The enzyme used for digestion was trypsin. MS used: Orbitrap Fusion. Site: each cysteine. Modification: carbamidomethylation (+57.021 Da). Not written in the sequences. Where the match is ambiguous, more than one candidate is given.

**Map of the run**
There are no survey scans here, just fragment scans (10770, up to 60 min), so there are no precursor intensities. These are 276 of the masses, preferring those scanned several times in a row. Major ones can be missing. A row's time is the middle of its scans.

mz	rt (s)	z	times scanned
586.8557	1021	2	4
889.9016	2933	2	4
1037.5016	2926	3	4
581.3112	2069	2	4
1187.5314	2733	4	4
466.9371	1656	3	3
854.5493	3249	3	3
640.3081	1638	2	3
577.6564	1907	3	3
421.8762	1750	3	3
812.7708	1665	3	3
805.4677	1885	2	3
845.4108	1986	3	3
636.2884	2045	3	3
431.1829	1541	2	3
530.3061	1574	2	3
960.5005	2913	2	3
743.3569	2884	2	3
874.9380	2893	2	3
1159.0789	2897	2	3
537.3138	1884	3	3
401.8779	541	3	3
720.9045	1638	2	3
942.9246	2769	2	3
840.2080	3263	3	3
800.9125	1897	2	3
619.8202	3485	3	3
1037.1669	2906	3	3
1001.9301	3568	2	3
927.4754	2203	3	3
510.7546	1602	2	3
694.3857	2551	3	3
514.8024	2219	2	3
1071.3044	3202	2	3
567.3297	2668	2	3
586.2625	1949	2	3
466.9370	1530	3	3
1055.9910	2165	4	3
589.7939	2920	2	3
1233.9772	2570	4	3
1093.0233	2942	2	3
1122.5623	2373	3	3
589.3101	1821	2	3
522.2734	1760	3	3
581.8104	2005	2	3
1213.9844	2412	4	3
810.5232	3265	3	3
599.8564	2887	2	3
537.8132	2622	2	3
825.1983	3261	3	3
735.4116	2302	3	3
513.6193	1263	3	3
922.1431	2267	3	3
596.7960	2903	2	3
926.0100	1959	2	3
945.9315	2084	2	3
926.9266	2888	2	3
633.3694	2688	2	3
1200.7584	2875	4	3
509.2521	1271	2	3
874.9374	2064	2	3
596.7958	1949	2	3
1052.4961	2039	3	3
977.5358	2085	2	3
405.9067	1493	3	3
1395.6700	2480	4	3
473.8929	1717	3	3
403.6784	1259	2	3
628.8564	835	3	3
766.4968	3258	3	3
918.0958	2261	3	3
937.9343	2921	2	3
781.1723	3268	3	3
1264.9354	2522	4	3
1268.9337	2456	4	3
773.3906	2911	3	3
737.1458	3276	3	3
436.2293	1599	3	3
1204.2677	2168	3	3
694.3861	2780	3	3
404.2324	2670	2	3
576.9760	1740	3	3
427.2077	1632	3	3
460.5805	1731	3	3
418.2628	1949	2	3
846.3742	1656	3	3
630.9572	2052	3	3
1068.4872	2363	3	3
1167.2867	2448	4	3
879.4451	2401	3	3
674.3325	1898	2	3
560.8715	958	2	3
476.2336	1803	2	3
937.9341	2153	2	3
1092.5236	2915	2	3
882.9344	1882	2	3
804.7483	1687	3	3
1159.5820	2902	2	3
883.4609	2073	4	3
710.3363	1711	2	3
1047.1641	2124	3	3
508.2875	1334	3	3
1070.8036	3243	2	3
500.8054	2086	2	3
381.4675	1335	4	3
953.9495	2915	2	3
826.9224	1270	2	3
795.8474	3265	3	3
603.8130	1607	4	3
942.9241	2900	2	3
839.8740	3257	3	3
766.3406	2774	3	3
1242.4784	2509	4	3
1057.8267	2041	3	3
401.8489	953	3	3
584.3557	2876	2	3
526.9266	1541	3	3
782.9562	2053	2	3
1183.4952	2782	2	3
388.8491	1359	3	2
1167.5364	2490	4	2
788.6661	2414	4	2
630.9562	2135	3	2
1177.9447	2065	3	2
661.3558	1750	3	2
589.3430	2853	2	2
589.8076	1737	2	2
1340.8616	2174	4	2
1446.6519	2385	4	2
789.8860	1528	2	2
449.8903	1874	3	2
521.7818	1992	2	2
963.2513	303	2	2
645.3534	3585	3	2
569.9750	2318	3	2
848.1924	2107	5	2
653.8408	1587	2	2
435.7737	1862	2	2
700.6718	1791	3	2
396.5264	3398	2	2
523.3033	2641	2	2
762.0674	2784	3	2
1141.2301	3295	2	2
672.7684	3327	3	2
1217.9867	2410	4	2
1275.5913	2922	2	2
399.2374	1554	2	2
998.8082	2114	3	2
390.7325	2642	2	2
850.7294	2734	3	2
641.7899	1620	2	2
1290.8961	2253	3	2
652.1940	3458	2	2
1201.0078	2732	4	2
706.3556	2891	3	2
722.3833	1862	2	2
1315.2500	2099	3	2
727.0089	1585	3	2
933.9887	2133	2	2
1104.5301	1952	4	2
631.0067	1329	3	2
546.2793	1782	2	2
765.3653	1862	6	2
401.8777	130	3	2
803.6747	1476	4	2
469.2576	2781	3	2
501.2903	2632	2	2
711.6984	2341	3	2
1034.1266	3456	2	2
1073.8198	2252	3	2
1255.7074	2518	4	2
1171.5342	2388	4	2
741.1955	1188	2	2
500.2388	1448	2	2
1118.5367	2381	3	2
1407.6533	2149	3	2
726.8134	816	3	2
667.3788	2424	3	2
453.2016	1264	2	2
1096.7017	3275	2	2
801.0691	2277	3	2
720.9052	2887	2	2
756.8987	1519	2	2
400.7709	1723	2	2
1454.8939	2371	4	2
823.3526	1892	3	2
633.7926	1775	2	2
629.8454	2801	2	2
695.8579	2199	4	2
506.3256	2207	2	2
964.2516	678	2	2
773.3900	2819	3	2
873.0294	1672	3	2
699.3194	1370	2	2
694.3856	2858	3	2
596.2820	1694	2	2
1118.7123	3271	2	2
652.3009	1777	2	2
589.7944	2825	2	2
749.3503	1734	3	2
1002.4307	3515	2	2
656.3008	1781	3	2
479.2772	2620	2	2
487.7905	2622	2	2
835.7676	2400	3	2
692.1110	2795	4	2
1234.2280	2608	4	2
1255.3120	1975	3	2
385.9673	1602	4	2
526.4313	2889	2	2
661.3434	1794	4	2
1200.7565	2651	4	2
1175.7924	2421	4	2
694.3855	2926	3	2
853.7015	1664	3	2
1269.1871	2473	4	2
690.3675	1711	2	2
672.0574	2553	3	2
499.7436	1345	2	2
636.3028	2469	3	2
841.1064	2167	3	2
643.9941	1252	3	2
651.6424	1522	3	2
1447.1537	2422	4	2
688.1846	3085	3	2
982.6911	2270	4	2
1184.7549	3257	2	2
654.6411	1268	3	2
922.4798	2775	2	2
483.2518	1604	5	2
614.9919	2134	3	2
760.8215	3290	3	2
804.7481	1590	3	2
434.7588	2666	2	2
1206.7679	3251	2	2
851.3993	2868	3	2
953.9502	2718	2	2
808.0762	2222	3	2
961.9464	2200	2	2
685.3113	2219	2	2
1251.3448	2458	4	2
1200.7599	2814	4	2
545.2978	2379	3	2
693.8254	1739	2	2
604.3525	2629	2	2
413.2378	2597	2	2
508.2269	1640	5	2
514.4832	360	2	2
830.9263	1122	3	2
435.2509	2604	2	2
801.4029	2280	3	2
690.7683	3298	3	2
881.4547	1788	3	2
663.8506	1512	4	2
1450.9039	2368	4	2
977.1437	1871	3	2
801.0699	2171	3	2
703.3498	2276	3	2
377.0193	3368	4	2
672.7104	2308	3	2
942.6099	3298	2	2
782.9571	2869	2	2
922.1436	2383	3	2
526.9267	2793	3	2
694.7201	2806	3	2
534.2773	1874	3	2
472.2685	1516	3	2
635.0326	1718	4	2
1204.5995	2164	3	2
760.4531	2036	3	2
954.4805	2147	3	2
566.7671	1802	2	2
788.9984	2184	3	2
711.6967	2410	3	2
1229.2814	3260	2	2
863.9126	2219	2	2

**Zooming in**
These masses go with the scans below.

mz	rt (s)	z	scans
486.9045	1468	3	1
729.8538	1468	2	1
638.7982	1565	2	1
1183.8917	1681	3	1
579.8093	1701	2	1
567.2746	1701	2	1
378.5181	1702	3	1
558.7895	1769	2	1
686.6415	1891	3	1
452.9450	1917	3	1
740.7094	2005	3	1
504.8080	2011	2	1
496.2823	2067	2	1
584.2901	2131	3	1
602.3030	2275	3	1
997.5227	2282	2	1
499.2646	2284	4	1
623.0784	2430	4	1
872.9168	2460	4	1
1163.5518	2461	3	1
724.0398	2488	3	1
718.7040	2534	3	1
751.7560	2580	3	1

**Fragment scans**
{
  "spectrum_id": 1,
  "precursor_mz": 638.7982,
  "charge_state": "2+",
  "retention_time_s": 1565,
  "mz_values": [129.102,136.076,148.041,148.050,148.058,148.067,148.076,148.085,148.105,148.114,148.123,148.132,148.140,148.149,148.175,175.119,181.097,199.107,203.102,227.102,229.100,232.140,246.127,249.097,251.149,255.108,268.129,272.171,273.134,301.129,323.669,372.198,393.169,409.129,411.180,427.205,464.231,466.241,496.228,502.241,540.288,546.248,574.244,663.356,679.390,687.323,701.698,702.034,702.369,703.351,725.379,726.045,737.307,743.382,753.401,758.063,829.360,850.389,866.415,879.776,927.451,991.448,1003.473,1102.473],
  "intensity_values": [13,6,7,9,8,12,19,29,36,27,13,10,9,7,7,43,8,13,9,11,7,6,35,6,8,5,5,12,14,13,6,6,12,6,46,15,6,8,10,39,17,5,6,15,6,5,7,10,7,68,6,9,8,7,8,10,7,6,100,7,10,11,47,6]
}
Top hit: CLHYYIHDR
Confidence: almost certain, 99%
Other possibilities: nothing close
Matched peaks: 866.415 is y6; 703.351 is y5; 1003.473 is y7; 411.180 is b3; 175.119 is y1; 502.241 is y7(2+); 246.127 is a2; 540.288 is y4; 427.205 is y3; 273.134 is HY-28 internal; 301.129 is HY internal; 393.169 is b3-18; 251.149 is LH internal; 737.307 is b5; 136.076 is imm(Y); 574.244 is b4; 850.389 is b6; 1102.473 is b8; 546.248 is a4

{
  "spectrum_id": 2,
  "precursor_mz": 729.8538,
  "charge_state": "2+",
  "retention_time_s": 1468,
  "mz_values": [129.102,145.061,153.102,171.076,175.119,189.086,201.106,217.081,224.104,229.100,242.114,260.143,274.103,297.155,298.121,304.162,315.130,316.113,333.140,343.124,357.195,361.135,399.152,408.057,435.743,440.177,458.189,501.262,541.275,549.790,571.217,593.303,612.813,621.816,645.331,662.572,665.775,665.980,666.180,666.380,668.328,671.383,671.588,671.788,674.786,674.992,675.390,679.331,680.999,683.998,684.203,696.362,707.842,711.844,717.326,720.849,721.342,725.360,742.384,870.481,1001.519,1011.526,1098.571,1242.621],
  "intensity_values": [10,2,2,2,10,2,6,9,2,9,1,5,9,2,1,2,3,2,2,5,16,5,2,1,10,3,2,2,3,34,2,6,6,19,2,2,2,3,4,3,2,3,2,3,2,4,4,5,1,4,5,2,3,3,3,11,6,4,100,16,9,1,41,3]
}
Top hit: TDGSPMKPNQVER
Confidence: almost certain, 99%
Other possibilities: nothing close
Matched peaks: 742.384 is y6; 1098.571 is y9; 549.790 is y9(2+); 621.816 is y11(2+); 870.481 is y7; 357.195 is PMK internal; 720.849 is prec-18(2+); 175.119 is y1; 435.743 is y7(2+); 1001.519 is y8; 217.081 is b2; 229.100 is PM internal; 274.103 is b3; 721.342 is prec-17(2+); 612.813 is y11-18(2+); 593.303 is y10(2+); 201.106 is PM-28 internal; 679.331 is y12(2+); 260.143 is MK internal; 361.135 is b4; 343.124 is b4-18; 725.360 is y6-17; 1242.621 is y11; 440.177 is b5-18; 541.275 is y9-17(2+); 717.326 is b7; 458.189 is b5; 645.331 is y5; 304.162 is y2; 571.217 is b6-18; 333.140 is a4; 145.061 is GS internal; 189.086 is a2; 224.104 is GSP-18 internal; 501.262 is y8(2+); 242.114 is GSP internal

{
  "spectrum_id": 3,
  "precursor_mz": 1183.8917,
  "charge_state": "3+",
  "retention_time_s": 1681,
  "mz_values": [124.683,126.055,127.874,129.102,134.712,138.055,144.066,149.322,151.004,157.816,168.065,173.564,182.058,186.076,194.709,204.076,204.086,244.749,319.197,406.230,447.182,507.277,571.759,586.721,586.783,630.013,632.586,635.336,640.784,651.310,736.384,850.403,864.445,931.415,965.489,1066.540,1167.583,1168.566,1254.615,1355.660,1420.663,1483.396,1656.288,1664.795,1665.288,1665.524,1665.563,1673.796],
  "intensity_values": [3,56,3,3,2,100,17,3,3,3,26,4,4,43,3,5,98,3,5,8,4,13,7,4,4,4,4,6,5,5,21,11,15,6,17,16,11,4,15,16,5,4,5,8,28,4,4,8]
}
Top hit: unknown

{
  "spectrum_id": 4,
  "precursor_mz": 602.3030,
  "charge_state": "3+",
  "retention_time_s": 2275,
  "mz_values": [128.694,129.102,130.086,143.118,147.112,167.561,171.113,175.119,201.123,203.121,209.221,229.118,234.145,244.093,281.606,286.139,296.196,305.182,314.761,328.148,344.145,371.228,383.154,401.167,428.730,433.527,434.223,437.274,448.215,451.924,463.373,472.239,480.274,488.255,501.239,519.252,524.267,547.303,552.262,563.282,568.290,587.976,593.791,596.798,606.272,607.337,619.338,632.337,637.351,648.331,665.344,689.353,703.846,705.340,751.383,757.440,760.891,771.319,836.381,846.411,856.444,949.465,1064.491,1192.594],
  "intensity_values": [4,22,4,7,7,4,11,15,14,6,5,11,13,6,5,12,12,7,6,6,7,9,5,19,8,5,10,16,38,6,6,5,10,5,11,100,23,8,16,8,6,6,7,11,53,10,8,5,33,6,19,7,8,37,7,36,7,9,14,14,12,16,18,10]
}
Top hit: IGDIDVKDLMVGDEASK
Confidence: almost certain, 99%
Other possibilities: nothing close
Matched peaks: 606.272 is y6; 705.340 is y7; 129.102 is y1-18; 401.167 is GDID internal; 1064.491 is y10; 949.465 is y9; 846.411 is y16(2+); 836.381 is y8; 234.145 is y2; 856.444 is b8; 286.139 is b3; 171.113 is b2; 596.798 is y11(2+); 1192.594 is y11; 434.223 is y4; 703.846 is y13(2+); 344.145 is DID internal; 147.112 is y1; 143.118 is a2; 305.182 is y3; 751.383 is y14-18(2+); 488.255 is KDLM internal; 130.086 is y1-17

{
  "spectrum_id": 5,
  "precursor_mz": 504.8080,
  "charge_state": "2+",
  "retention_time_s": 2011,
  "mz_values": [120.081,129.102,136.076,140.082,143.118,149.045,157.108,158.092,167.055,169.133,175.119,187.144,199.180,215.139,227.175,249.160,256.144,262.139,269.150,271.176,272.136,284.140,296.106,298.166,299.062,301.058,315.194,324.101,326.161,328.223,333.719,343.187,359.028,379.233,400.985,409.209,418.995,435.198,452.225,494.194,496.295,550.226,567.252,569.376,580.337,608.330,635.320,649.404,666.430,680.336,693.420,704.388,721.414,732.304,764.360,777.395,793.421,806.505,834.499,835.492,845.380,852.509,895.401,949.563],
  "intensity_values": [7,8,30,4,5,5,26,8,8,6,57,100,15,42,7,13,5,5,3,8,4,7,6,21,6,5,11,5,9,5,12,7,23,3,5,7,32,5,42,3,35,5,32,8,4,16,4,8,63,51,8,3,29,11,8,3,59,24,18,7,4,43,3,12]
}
Top hit: RWPPALLR
Confidence: almost certain, 99%
Other possibilities: nothing close
Matched peaks: 666.430 is y6; 175.119 is y1; 852.509 is y7; 496.295 is prec-17(2+); 721.414 is b6; 157.108 is y1-18; 806.505 is a7; 834.499 is b7; 608.330 is b5; 333.719 is y6(2+); 315.194 is a2; 326.161 is b2-17; 693.420 is a6; 569.376 is y5; 158.092 is y1-17; 271.176 is y2-17; 649.404 is y6-17; 343.187 is b2; 580.337 is a5; 269.150 is b4(2+); 704.388 is b6-17; 379.233 is PPAL internal

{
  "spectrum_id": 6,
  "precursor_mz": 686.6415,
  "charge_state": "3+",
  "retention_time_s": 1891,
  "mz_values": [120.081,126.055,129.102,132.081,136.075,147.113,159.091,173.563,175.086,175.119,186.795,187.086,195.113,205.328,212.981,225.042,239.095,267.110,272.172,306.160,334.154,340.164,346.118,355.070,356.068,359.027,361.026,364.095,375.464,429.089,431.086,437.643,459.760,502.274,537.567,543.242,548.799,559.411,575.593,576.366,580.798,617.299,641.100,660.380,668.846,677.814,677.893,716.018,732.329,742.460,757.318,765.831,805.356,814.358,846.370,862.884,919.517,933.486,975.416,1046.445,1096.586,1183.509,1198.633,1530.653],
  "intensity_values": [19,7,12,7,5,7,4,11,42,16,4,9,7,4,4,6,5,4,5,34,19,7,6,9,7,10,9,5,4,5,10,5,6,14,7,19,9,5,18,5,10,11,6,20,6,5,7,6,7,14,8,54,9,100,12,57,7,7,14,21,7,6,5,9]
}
Top hit: FWPPPSYHAENDDNVNR
Confidence: almost certain, 99%
Other possibilities: nothing close
Matched peaks: 814.358 is y14(2+); 862.884 is y15(2+); 765.831 is y13(2+); 306.160 is a2; 1046.445 is y9; 543.242 is y14(3+); 120.081 is imm(F); 334.154 is b2; 575.593 is y15(3+); 175.119 is y1; 975.416 is y8; 502.274 is y4; 846.370 is y7; 617.299 is y5; 805.356 is y14-18(2+); 1530.653 is y13; 757.318 is y13-17(2+); 195.113 is PP internal; 732.329 is y6; 1183.509 is y10; 136.075 is imm(Y); 159.091 is imm(W)

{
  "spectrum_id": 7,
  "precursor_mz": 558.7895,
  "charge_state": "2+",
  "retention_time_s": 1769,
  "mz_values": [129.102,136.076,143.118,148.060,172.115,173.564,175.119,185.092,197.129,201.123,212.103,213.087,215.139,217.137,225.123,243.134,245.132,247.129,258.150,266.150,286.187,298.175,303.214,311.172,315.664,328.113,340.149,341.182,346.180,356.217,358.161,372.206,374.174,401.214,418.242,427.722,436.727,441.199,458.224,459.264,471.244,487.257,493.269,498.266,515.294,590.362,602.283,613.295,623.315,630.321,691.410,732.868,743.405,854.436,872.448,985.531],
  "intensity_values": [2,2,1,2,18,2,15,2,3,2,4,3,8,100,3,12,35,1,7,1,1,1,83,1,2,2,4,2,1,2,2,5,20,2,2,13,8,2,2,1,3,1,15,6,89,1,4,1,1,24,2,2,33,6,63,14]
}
Top hit: MLELDPDKR
Confidence: almost certain, 99%
Other possibilities: nothing close
Matched peaks: 217.137 is a2; 515.294 is y4; 303.214 is y2; 872.448 is y7; 245.132 is b2; 743.405 is y6; 630.321 is y5; 374.174 is b3; 493.269 is y8(2+); 175.119 is y1; 985.531 is y8; 427.722 is y7-18(2+); 243.134 is LE internal; 215.139 is LE-28 internal; 436.727 is y7(2+); 258.150 is y4(2+); 498.266 is y4-17; 854.436 is y7-18; 372.206 is y6(2+); 340.149 is ELD-18 internal; 602.283 is b5; 471.244 is LELD internal; 213.087 is DP internal; 225.123 is LE-18 internal; 358.161 is ELD internal; 401.214 is y3-17; 341.182 is PDK internal; 441.199 is LDPD internal; 418.242 is y3; 328.113 is DPD internal; 315.664 is y5(2+); 185.092 is DP-28 internal; 356.217 is LEL internal; 286.187 is y2-17; 487.257 is b4; 459.264 is a4; 613.295 is y5-17; 346.180 is a3

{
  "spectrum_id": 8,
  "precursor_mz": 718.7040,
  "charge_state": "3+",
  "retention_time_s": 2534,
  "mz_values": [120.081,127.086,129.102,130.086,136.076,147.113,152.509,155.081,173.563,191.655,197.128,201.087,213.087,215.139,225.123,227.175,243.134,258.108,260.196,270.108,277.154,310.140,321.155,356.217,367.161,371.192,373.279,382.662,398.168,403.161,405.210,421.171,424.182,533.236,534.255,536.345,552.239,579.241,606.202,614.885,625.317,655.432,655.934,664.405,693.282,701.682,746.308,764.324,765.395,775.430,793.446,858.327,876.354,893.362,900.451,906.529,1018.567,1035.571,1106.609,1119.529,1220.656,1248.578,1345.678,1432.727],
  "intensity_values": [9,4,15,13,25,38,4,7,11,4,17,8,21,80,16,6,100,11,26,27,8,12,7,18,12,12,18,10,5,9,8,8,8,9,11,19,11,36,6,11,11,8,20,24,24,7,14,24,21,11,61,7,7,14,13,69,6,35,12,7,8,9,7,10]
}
Top hit: ELLPDGPPDNAELEQYLIK
Confidence: almost certain, 99%
Other possibilities: nothing close
Matched peaks: 243.134 is b2; 215.139 is a2; 906.529 is y7; 793.446 is y6; 147.113 is y1; 579.241 is PDGPPD internal; 1035.571 is y8; 270.108 is PDG internal; 260.196 is y2; 136.076 is imm(Y); 664.405 is y5; 765.395 is y13(2+); 213.087 is PD internal; 536.345 is y4; 373.279 is y3; 356.217 is b3; 225.123 is b2-18; 129.102 is y1-18; 130.086 is y1-17; 310.140 is PPD internal; 1106.609 is y9; 371.192 is LEQ internal; 367.161 is PDGP internal; 775.430 is y6-18; 625.317 is b6; 534.255 is LEQY internal; 258.108 is EQ internal; 1432.727 is y12; 403.161 is EQY-18 internal; 1248.578 is b12; 405.210 is QYL internal; 201.087 is AE internal; 424.182 is PPDN internal; 1220.656 is y10; 421.171 is EQY internal; 277.154 is YL internal; 1119.529 is b11; 155.081 is GP internal; 227.175 is LL internal; 398.168 is PDNA internal; 127.086 is GP-28 internal

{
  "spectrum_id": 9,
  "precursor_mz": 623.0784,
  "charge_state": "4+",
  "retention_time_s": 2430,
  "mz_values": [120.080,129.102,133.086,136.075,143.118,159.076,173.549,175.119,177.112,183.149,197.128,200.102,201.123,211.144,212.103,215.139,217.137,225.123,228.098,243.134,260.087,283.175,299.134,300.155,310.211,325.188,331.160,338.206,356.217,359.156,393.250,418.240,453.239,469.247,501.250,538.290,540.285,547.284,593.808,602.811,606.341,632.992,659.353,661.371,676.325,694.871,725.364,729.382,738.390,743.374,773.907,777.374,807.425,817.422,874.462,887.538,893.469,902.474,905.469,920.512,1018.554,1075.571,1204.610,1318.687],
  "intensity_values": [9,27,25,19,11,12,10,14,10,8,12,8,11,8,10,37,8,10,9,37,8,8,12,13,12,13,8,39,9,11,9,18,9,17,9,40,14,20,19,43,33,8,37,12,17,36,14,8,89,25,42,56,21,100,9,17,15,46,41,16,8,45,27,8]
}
Top hit: ELLMAQGLSASALEGLKTEEGSVR
Confidence: almost certain, 99%
Other possibilities: nothing close
Matched peaks: 817.422 is y16(2+); 738.390 is y14(2+); 777.374 is y7; 902.474 is y18(2+); 1075.571 is y10; 602.811 is y11(2+); 773.907 is y15(2+); 905.469 is y8; 538.290 is y10(2+); 338.206 is b3-18; 659.353 is y12(2+); 243.134 is b2; 215.139 is a2; 694.871 is y13(2+); 1204.610 is y11; 743.374 is b7; 547.284 is y5; 593.808 is y11-18(2+); 418.240 is y4; 469.247 is b4-18; 676.325 is y6; 893.469 is y18-18(2+); 540.285 is b5-18; 175.119 is y1; 725.364 is b7-18; 300.155 is LEG internal; 159.076 is SA internal; 201.123 is LS internal; 225.123 is b2-18; 453.239 is y8(2+); 356.217 is b3; 200.102 is AQ internal; 729.382 is y14-18(2+); 1018.554 is y9

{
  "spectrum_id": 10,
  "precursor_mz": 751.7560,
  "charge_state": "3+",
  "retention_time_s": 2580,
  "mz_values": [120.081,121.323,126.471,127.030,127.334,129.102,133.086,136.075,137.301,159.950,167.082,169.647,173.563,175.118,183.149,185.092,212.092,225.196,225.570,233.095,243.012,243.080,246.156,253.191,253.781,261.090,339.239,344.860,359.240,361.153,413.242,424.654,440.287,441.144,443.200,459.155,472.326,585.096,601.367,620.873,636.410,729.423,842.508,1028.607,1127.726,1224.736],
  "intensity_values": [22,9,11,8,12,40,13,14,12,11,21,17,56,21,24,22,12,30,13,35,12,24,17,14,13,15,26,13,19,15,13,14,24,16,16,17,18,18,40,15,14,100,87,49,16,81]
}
Top hit: EMESLPLKTPVSVLQELLAR
Confidence: almost certain, 99%
Other possibilities: nothing close
Matched peaks: 729.423 is y6; 842.508 is y7; 1224.736 is y11; 1028.607 is y9; 601.367 is y5; 233.095 is a2; 339.239 is PLK internal; 440.287 is PLKT internal; 243.080 is b2-18; 175.118 is y1; 359.240 is y3; 472.326 is y4; 459.155 is b4-18; 246.156 is y2; 261.090 is b2; 636.410 is PLKTPV internal; 413.242 is y7-17(2+)

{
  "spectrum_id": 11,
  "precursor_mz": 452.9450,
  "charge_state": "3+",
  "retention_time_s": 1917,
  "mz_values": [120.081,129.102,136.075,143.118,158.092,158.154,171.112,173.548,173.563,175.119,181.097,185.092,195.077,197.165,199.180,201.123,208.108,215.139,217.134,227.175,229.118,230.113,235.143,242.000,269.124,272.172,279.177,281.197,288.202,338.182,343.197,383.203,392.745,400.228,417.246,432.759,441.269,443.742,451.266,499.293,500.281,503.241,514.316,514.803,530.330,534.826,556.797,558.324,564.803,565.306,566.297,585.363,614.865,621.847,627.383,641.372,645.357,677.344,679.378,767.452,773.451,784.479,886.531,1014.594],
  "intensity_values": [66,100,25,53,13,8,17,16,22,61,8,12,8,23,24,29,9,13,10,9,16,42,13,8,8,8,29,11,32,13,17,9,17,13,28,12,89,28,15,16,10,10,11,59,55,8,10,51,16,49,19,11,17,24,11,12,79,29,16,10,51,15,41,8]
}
Top hit: KITQLKDLLER
Confidence: almost certain, 99%
Other possibilities: nothing close
Matched peaks: 645.357 is y5; 175.119 is y1; 530.330 is y4; 773.451 is y6; 558.324 is y9(2+); 886.531 is y7; 417.246 is y3; 343.197 is ITQ internal; 614.865 is y10(2+); 158.092 is y1-17; 1014.594 is y8

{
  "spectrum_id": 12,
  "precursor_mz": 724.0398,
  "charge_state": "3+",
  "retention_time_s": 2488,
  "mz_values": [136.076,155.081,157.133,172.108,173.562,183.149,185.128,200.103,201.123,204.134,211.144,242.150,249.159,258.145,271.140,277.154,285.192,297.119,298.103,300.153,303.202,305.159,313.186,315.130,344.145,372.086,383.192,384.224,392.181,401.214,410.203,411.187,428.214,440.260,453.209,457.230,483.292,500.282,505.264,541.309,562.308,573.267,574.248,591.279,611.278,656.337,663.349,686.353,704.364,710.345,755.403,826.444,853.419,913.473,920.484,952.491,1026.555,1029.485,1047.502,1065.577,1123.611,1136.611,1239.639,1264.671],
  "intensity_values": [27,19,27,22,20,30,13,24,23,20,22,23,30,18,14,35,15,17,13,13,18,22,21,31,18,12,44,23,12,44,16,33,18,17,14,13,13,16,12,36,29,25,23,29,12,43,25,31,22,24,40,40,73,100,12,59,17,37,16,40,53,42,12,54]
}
Top hit: QADIYLLDDPLSAVDTHVGK
Confidence: almost certain, 99%
Other possibilities: nothing close
Matched peaks: 913.473 is y9; 1123.611 is y11; 656.337 is y6; 826.444 is y8; 755.403 is y7; 1029.485 is b9-18; 541.309 is y5; 277.154 is IY internal; 411.187 is b4-17; 686.353 is b6-18; 315.130 is b3; 183.149 is PL-28 internal; 249.159 is IY-28 internal; 562.308 is y11(2+); 591.279 is b5; 136.076 is imm(Y); 573.267 is b5-18; 200.103 is b2; 201.123 is LS internal; 574.248 is b5-17; 704.364 is b6; 172.108 is a2; 211.144 is PL internal; 204.134 is y2; 303.202 is y3; 344.145 is LDD internal; 258.145 is SAV internal; 428.214 is b4; 297.119 is b3-18; 440.260 is y4; 1026.555 is y10; 410.203 is b4-18; 1047.502 is b9; 285.192 is y3-18; 453.209 is VDTH internal; 457.230 is LLDD internal; 300.153 is ADI internal; 298.103 is b3-17; 392.181 is DIY internal; 505.264 is y10-17(2+)

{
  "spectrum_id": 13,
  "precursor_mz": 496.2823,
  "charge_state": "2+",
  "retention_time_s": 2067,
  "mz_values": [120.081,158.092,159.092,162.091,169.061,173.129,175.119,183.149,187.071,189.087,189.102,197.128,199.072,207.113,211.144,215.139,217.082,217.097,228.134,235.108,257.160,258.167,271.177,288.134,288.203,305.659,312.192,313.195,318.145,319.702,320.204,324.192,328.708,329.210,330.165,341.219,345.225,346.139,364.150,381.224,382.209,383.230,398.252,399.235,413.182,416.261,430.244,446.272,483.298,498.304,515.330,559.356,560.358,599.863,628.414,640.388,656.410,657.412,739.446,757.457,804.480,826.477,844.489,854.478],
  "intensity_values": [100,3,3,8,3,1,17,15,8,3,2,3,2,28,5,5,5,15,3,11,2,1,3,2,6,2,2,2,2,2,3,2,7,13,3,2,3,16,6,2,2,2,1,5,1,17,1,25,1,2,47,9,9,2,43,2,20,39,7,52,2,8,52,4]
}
Top hit: FSEIVQLR
Confidence: almost certain, 99%
Other possibilities: nothing close
Matched peaks: 120.081 is imm(F); 844.489 is y7; 757.457 is y6; 515.330 is y4; 628.414 is y5; 207.113 is a2; 416.261 is y3; 175.119 is y1; 346.139 is b3-18; 217.097 is b2-18; 235.108 is b2; 826.477 is y7-18; 739.446 is y6-18; 364.150 is b3; 288.203 is y2; 399.235 is y3-17; 217.082 is SE internal; 158.092 is y1-17; 228.134 is VQ internal; 330.165 is SEI internal; 189.087 is SE-28 internal; 271.177 is y2-17; 199.072 is SE-18 internal; 498.304 is y4-17; 341.219 is IVQ internal; 258.167 is y4(2+); 398.252 is y3-18

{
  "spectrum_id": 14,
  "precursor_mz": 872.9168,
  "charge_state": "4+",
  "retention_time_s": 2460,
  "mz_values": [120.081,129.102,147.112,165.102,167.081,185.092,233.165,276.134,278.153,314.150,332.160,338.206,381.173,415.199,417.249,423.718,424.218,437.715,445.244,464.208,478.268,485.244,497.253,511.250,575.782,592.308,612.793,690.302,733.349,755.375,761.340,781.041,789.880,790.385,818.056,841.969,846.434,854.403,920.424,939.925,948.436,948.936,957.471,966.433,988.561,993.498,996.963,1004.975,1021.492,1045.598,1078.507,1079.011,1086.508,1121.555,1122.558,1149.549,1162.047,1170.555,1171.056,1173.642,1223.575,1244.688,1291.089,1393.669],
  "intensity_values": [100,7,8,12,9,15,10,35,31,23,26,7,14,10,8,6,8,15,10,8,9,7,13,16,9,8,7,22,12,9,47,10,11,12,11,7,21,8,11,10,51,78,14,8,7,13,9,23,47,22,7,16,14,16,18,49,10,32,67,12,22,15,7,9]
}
Top hit: FRCPEALFQPSFLGMEANGIHETTYNSIMK
Confidence: almost certain, 99%
Other possibilities: nothing close
Matched peaks: 120.081 is imm(F); 948.936 is y17(2+) M+1; 1171.056 is y21(2+) M+1; 948.436 is y17(2+); 1149.549 is b9; 761.340 is b6; 1021.492 is b8; 276.134 is FQ internal; 1170.555 is y21(2+); 278.153 is y2; 332.160 is PSF internal; 314.150 is PSF-18 internal; 1004.975 is y18(2+); 1223.575 is y10; 690.302 is b5; 1122.558 is a9 M+1; 511.250 is b8(2+); 1121.555 is a9; 1079.011 is y19(2+) M+1; 185.092 is PS internal; 437.715 is b7(2+); 1086.508 is y9; 957.471 is y8; 381.173 is b6(2+); 993.498 is a8; 733.349 is a6; 790.385 is y14(2+) M+1; 789.880 is y14(2+); 445.244 is PSFL internal; 939.925 is y17-17(2+); 1162.047 is y21-17(2+); 1393.669 is y12; 167.081 is PS-18 internal; 478.268 is y4; 755.375 is y6; 854.403 is y15(2+); 147.112 is y1; 592.308 is y5; 464.208 is b3; 129.102 is y1-18; 1078.507 is y19(2+)

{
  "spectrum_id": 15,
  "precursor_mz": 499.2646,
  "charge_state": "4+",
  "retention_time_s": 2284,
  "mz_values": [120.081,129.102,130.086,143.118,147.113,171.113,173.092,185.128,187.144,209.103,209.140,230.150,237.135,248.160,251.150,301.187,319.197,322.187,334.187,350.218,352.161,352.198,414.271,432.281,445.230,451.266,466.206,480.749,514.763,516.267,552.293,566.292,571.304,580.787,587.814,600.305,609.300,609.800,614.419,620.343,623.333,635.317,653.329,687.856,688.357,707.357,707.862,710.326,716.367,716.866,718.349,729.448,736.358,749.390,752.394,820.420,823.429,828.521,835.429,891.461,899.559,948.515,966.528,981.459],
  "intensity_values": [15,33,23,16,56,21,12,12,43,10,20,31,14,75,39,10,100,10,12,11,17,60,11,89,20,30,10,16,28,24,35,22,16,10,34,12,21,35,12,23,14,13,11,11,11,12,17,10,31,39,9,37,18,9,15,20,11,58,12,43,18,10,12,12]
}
Top hit: TIHVDSTVLHAAEGMLATK
Confidence: almost certain, 99%
Other possibilities: nothing close
Matched peaks: 319.197 is y3; 432.281 is y4; 248.160 is y2; 352.198 is b3; 147.113 is y1; 891.461 is y9; 187.144 is a2; 716.866 is b14(2+) M+1; 251.150 is IH internal; 552.293 is b10(2+); 587.814 is b11(2+); 129.102 is y1-18; 716.367 is b14(2+); 230.150 is y2-18; 451.266 is b4; 514.763 is y10(2+); 130.086 is y1-17; 620.343 is y6; 566.292 is b5; 209.140 is HV-28 internal; 820.420 is y8; 736.358 is b7-18; 707.862 is b14-18(2+) M+1; 352.161 is HVD internal; 571.304 is y11(2+); 623.333 is b12(2+); 237.135 is HV internal; 635.317 is b6-18; 835.429 is b8-18; 334.187 is b3-18; 185.128 is LA internal; 173.092 is AT internal; 707.357 is b14-18(2+); 966.528 is b9; 414.271 is y4-18; 653.329 is b6; 350.218 is IHV internal; 688.357 is b13(2+) M+1; 687.856 is b13(2+); 948.515 is b9-18; 322.187 is LHA internal; 209.103 is HA internal; 301.187 is y3-18; 749.390 is y7

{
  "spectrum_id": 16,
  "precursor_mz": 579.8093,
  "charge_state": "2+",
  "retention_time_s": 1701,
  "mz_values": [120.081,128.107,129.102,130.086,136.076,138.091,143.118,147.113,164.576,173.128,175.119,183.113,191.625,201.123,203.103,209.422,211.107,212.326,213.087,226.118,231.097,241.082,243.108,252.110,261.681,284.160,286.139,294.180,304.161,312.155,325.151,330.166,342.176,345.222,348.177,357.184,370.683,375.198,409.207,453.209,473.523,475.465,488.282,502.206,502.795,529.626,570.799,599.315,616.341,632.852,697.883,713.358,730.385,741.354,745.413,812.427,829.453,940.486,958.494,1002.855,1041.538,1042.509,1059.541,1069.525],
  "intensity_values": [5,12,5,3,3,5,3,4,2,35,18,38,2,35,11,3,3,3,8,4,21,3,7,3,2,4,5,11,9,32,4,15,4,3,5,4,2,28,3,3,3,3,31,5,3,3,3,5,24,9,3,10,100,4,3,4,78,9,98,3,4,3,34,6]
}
Top hit: VTEVNQLAER
Confidence: almost certain, 99%
Other possibilities: nothing close
Matched peaks: 730.385 is y6; 958.494 is y8; 829.453 is y7; 183.113 is b2-18; 173.128 is a2; 201.123 is b2; 1059.541 is y9; 312.155 is b3-18; 488.282 is y4; 375.198 is y3; 616.341 is y5; 231.097 is TE internal; 175.119 is y1; 330.166 is b3; 203.103 is TE-28 internal; 713.358 is y6-17; 940.486 is y8-18; 304.161 is y2; 213.087 is TE-18 internal; 243.108 is NQ internal; 599.315 is y5-17; 1041.538 is y9-18; 812.427 is y7-17; 342.176 is VNQ internal; 357.184 is y3-18; 1042.509 is y9-17; 570.799 is prec-18(2+)

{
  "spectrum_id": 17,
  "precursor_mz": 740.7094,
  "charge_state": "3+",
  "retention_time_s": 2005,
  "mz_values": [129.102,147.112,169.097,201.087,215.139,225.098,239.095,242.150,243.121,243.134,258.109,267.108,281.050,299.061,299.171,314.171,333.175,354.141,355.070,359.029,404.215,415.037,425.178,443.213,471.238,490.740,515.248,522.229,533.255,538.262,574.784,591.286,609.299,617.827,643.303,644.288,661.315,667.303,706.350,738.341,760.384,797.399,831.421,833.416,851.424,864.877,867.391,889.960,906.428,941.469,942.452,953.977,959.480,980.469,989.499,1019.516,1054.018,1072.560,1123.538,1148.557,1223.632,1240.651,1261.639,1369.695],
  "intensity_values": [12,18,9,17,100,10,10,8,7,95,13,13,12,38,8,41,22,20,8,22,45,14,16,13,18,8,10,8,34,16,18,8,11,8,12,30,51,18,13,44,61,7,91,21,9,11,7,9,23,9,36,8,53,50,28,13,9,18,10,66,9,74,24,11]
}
Top hit: LEAELASHEPAIQAVQEAGEK
Confidence: almost certain, 99%
Other possibilities: nothing close
Matched peaks: 215.139 is a2; 243.134 is b2; 831.421 is y8; 1240.651 is y12; 1148.557 is b11; 760.384 is y7; 959.480 is y9; 661.315 is y6; 980.469 is b9; 404.215 is y4; 314.171 is b3; 942.452 is y9-17; 533.255 is y5; 644.288 is y6-17; 989.499 is y19(2+); 1261.639 is b12; 333.175 is y3; 833.416 is b8-18; 354.141 is SHE internal; 1072.560 is y10; 147.112 is y1; 574.784 is b11(2+); 471.238 is y9-18(2+); 201.087 is EA internal; 425.178 is ASHE internal; 267.108 is HE internal; 443.213 is b4; 258.109 is QE internal; 643.303 is y6-18; 129.102 is y1-18; 1369.695 is y13; 225.098 is SH internal; 515.248 is y5-18; 1054.018 is y20(2+); 851.424 is b8; 1223.632 is y12-17; 169.097 is PA internal; 941.469 is y9-18; 953.977 is y18(2+); 242.150 is IQ internal; 299.171 is QAV internal; 490.740 is b9(2+); 797.399 is y15(2+)

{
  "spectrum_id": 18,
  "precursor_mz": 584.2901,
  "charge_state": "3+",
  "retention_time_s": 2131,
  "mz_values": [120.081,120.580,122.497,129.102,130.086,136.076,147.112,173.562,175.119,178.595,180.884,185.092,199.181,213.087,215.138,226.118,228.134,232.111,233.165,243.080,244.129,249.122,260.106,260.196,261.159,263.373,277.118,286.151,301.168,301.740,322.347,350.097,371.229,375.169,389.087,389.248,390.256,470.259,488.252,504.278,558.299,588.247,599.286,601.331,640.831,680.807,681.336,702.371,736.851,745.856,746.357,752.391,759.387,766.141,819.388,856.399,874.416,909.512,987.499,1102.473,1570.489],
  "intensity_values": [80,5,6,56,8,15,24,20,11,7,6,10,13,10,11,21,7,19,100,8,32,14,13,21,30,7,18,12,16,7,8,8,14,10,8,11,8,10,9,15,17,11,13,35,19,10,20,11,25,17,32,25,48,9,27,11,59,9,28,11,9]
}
Top hit: LFEMDKIDGPSEEIK
Confidence: almost certain, 99%
Other possibilities: nothing close
Matched peaks: 233.165 is a2; 120.081 is imm(F); 874.416 is y8; 129.102 is y1-18; 759.387 is y7; 746.357 is b6-18; 244.129 is DK internal; 261.159 is b2; 987.499 is y9; 819.388 is y14(2+); 736.851 is y13-18(2+); 147.112 is y1; 260.196 is y2; 681.336 is y12(2+); 277.118 is FE internal; 558.299 is y10(2+); 745.856 is y13(2+); 249.122 is FE-28 internal; 371.229 is y3-18; 856.399 is y8-18; 702.371 is y6; 375.169 is MDK internal; 185.092 is PS internal; 488.252 is MDKI internal; 130.086 is y1-17

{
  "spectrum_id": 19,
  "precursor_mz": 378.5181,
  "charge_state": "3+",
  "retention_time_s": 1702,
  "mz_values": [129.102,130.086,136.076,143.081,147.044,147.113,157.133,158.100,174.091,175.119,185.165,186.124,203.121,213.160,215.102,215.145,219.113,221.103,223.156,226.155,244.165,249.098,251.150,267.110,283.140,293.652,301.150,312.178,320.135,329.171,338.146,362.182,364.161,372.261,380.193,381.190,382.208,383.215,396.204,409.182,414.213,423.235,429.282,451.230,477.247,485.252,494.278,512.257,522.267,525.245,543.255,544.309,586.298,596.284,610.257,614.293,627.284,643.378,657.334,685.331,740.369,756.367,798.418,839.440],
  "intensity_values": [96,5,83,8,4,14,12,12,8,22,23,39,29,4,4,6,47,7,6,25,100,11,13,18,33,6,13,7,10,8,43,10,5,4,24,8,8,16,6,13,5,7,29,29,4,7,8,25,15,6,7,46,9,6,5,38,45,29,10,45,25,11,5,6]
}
Top hit: YMVIDEAHR
Confidence: almost certain, 99%
Other possibilities: nothing close
Matched peaks: 136.076 is imm(Y); 627.284 is y5; 740.369 is y6; 512.257 is y4; 175.119 is y1; 383.215 is y3; 312.178 is y2; 839.440 is y7; 610.257 is y5-17
Likely interfering peptide: AAEHLYAIVDGKPK (4+, m/z 378.71): 143.081 is b2; 147.113 is y1; 244.165 is y2; 372.261 is y3; 409.182 is b4; 429.282 is y4; 522.267 is b5; 544.309 is y5; 643.378 is y6; 685.331 is b6; 756.367 is b7

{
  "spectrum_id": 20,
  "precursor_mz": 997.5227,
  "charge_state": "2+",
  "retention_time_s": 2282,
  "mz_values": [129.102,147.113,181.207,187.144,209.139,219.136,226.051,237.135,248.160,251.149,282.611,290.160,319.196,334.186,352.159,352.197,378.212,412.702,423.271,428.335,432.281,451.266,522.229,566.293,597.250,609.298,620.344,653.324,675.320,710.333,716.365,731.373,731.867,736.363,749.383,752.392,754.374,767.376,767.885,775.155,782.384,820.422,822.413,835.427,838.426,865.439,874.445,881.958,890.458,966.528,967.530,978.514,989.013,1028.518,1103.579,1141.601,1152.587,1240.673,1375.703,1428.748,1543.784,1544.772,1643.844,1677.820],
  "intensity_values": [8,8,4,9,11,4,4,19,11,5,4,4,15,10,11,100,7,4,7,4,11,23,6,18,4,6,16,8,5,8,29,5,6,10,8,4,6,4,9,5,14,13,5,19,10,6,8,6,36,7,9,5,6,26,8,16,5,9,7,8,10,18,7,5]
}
The same neutral mass as scan 15, at another charge and at about the same time. The peaks in common include scan 15's b14(2+), y1, y2, y3, y4, y6, y7 and y8.
Top hit: TIHVDSTVLHAAEGMLATK
Confidence: almost certain, 99%
Other possibilities: nothing close
Matched peaks: 352.197 is b3; 890.458 is y17(2+); 716.365 is b14(2+); 1028.518 is y10; 451.266 is b4; 835.427 is b8-18; 237.135 is HV internal; 566.293 is b5; 1141.601 is y11; 620.344 is y6; 319.196 is y3; 820.422 is y8; 352.159 is HVD internal; 432.281 is y4; 248.160 is y2; 209.139 is HV-28 internal; 736.363 is b7-18; 838.426 is b16(2+); 334.186 is b3-18; 1543.784 is y15; 1240.673 is y12; 187.144 is a2; 653.324 is b6; 1428.748 is y14; 749.383 is y7; 129.102 is y1-18; 147.113 is y1; 1103.579 is b10; 966.528 is b9; 423.271 is a4; 989.013 is prec-17(2+); 754.374 is b7; 731.373 is y7-18; 251.149 is IH internal

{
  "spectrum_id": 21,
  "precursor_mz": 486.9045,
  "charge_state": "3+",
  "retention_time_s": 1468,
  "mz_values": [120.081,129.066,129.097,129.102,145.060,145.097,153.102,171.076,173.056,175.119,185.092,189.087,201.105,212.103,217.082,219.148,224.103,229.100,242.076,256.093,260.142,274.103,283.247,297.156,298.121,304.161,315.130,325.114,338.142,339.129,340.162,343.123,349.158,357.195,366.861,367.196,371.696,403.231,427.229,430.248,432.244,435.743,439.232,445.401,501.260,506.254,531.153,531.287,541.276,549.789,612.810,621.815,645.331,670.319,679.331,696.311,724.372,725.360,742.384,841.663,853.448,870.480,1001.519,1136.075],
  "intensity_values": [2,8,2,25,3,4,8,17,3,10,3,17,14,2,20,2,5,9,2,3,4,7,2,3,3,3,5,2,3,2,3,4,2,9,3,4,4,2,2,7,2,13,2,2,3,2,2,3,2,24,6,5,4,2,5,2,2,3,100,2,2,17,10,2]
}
The same neutral mass as scan 2, at another charge and at about the same time. The peaks in common include that scan's y6, y7, y7(2+), y8, y8(2+), y9(2+), y11(2+) and y12(2+).
Top hit: TDGSPMKPNQVER
Confidence: almost certain, 99%
Other possibilities: nothing close
Matched peaks: 742.384 is y6; 549.789 is y9(2+); 217.082 is b2; 189.087 is a2; 870.480 is y7; 201.105 is PM-28 internal; 435.743 is y7(2+); 1001.519 is y8; 175.119 is y1; 229.100 is PM internal; 357.195 is PMK internal; 274.103 is b3; 612.810 is y11-18(2+); 679.331 is y12(2+); 621.815 is y11(2+); 260.142 is MK internal; 645.331 is y5; 371.696 is y6(2+); 343.123 is b4-18; 185.092 is SP internal; 725.360 is y6-17; 173.056 is DG internal; 531.287 is y4; 256.093 is b3-18; 501.260 is y8(2+); 340.162 is PNQ internal; 304.161 is y2; 145.060 is GS internal; 212.103 is PN internal; 427.229 is y7-17(2+); 403.231 is y3; 670.319 is y12-18(2+); 541.276 is y9-17(2+); 439.232 is PNQV internal; 724.372 is y6-18; 853.448 is y7-17

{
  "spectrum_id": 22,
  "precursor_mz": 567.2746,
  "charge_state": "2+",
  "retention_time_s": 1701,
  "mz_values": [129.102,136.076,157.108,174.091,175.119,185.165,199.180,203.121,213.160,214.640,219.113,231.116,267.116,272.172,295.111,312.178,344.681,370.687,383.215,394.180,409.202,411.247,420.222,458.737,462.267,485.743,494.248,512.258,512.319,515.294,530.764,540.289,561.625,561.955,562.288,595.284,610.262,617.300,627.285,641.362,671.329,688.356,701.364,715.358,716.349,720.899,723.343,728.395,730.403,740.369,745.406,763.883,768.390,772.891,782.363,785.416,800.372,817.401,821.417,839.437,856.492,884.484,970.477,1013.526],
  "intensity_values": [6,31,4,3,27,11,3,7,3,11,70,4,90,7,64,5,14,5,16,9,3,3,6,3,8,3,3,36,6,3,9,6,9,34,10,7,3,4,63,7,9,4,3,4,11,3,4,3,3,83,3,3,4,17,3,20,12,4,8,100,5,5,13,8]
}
Same neutral mass as scan 19, in a different charge state and at about the same time. The peaks in common include scan 19's y1, y2, y3, y4, y5, y6 and y7.
Top hit: YMVIDEAHR
Confidence: almost certain, 99%
Other possibilities: nothing close
Matched peaks: 839.437 is y7; 267.116 is a2; 740.369 is y6; 295.111 is b2; 627.285 is y5; 512.258 is y4; 136.076 is imm(Y); 175.119 is y1; 383.215 is y3; 970.477 is y8; 185.165 is VI-28 internal; 394.180 is b3; 203.121 is MV-28 internal; 420.222 is y7(2+); 370.687 is y6(2+); 312.178 is y2; 723.343 is y6-17; 231.116 is MV internal; 157.108 is y1-18; 213.160 is VI internal; 610.262 is y5-17; 485.743 is y8(2+); 494.248 is y4-18
Likely interfering peptide: RLLEESGVEMERPR (3+, m/z 567.63): 272.172 is y2; 512.319 is b4; 641.362 is b5; 688.356 is y5; 728.395 is b6; 785.416 is b7; 817.401 is y6; 884.484 is b8; 1013.526 is b9

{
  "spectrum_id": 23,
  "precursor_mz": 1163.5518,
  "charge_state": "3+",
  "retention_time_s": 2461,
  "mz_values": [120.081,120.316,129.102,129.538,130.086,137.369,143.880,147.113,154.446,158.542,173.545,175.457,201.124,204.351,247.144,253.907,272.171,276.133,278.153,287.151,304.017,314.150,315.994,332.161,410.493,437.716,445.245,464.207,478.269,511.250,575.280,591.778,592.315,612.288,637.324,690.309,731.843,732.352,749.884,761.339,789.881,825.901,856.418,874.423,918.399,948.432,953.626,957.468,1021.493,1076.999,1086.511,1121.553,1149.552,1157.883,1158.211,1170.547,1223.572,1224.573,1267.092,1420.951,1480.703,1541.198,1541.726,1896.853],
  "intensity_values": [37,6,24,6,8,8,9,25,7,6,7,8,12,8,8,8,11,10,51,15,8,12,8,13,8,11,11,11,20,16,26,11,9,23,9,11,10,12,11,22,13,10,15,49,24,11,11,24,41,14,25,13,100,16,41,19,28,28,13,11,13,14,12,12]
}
The same neutral mass as scan 14, at another charge and at about the same time. The peaks in common include scan 14's y4, y5, y8, y9, y10, y14(2+), y17(2+) and y21(2+).
Top hit: FRCPEALFQPSFLGMEANGIHETTYNSIMK
Confidence: almost certain, 99%
Other possibilities: nothing close
Matched peaks: 1149.552 is b9; 278.153 is y2; 874.423 is b7; 1158.211 is prec-17(3+) M+1; 1021.493 is b8; 120.081 is imm(F); 1224.573 is y10 M+1; 1223.572 is y10; 575.280 is b9(2+); 147.113 is y1; 1086.511 is y9; 957.468 is y8; 129.102 is y1-18; 612.288 is y10(2+); 761.339 is b6; 478.269 is y4; 1170.547 is y21(2+); 1157.883 is prec-17(3+); 511.250 is b8(2+); 287.151 is b2-17; 856.418 is y7; 1076.999 is b19(2+); 1541.198 is b27-17(2+); 1121.553 is a9; 332.161 is PSF internal; 789.881 is y14(2+); 1480.703 is b12; 201.124 is SI internal; 314.150 is PSF-18 internal; 690.309 is b5; 948.432 is y17(2+); 464.207 is b3; 445.245 is PSFL internal; 437.716 is b7(2+); 276.133 is FQ internal; 731.843 is b12-18(2+); 825.901 is b14(2+); 592.315 is y5; 130.086 is y1-17

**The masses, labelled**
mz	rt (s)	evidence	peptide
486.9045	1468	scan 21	TDGSPMKPNQVER
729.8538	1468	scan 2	TDGSPMKPNQVER
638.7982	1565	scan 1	CLHYYIHDR
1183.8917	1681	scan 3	unassigned
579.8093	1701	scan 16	VTEVNQLAER
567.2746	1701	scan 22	YMVIDEAHR
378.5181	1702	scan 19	YMVIDEAHR
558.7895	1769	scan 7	MLELDPDKR
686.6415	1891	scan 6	FWPPPSYHAENDDNVNR
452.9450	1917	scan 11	KITQLKDLLER
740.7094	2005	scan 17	LEAELASHEPAIQAVQEAGEK
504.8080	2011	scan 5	RWPPALLR
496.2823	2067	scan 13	FSEIVQLR
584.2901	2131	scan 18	LFEMDKIDGPSEEIK
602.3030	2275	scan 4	IGDIDVKDLMVGDEASK
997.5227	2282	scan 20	TIHVDSTVLHAAEGMLATK
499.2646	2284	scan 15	TIHVDSTVLHAAEGMLATK
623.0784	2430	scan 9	ELLMAQGLSASALEGLKTEEGSVR
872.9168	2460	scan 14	FRCPEALFQPSFLGMEANGIHETTYNSIMK
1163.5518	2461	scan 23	FRCPEALFQPSFLGMEANGIHETTYNSIMK
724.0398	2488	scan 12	QADIYLLDDPLSAVDTHVGK
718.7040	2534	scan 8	ELLPDGPPDNAELEQYLIK
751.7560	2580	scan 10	EMESLPLKTPVSVLQELLAR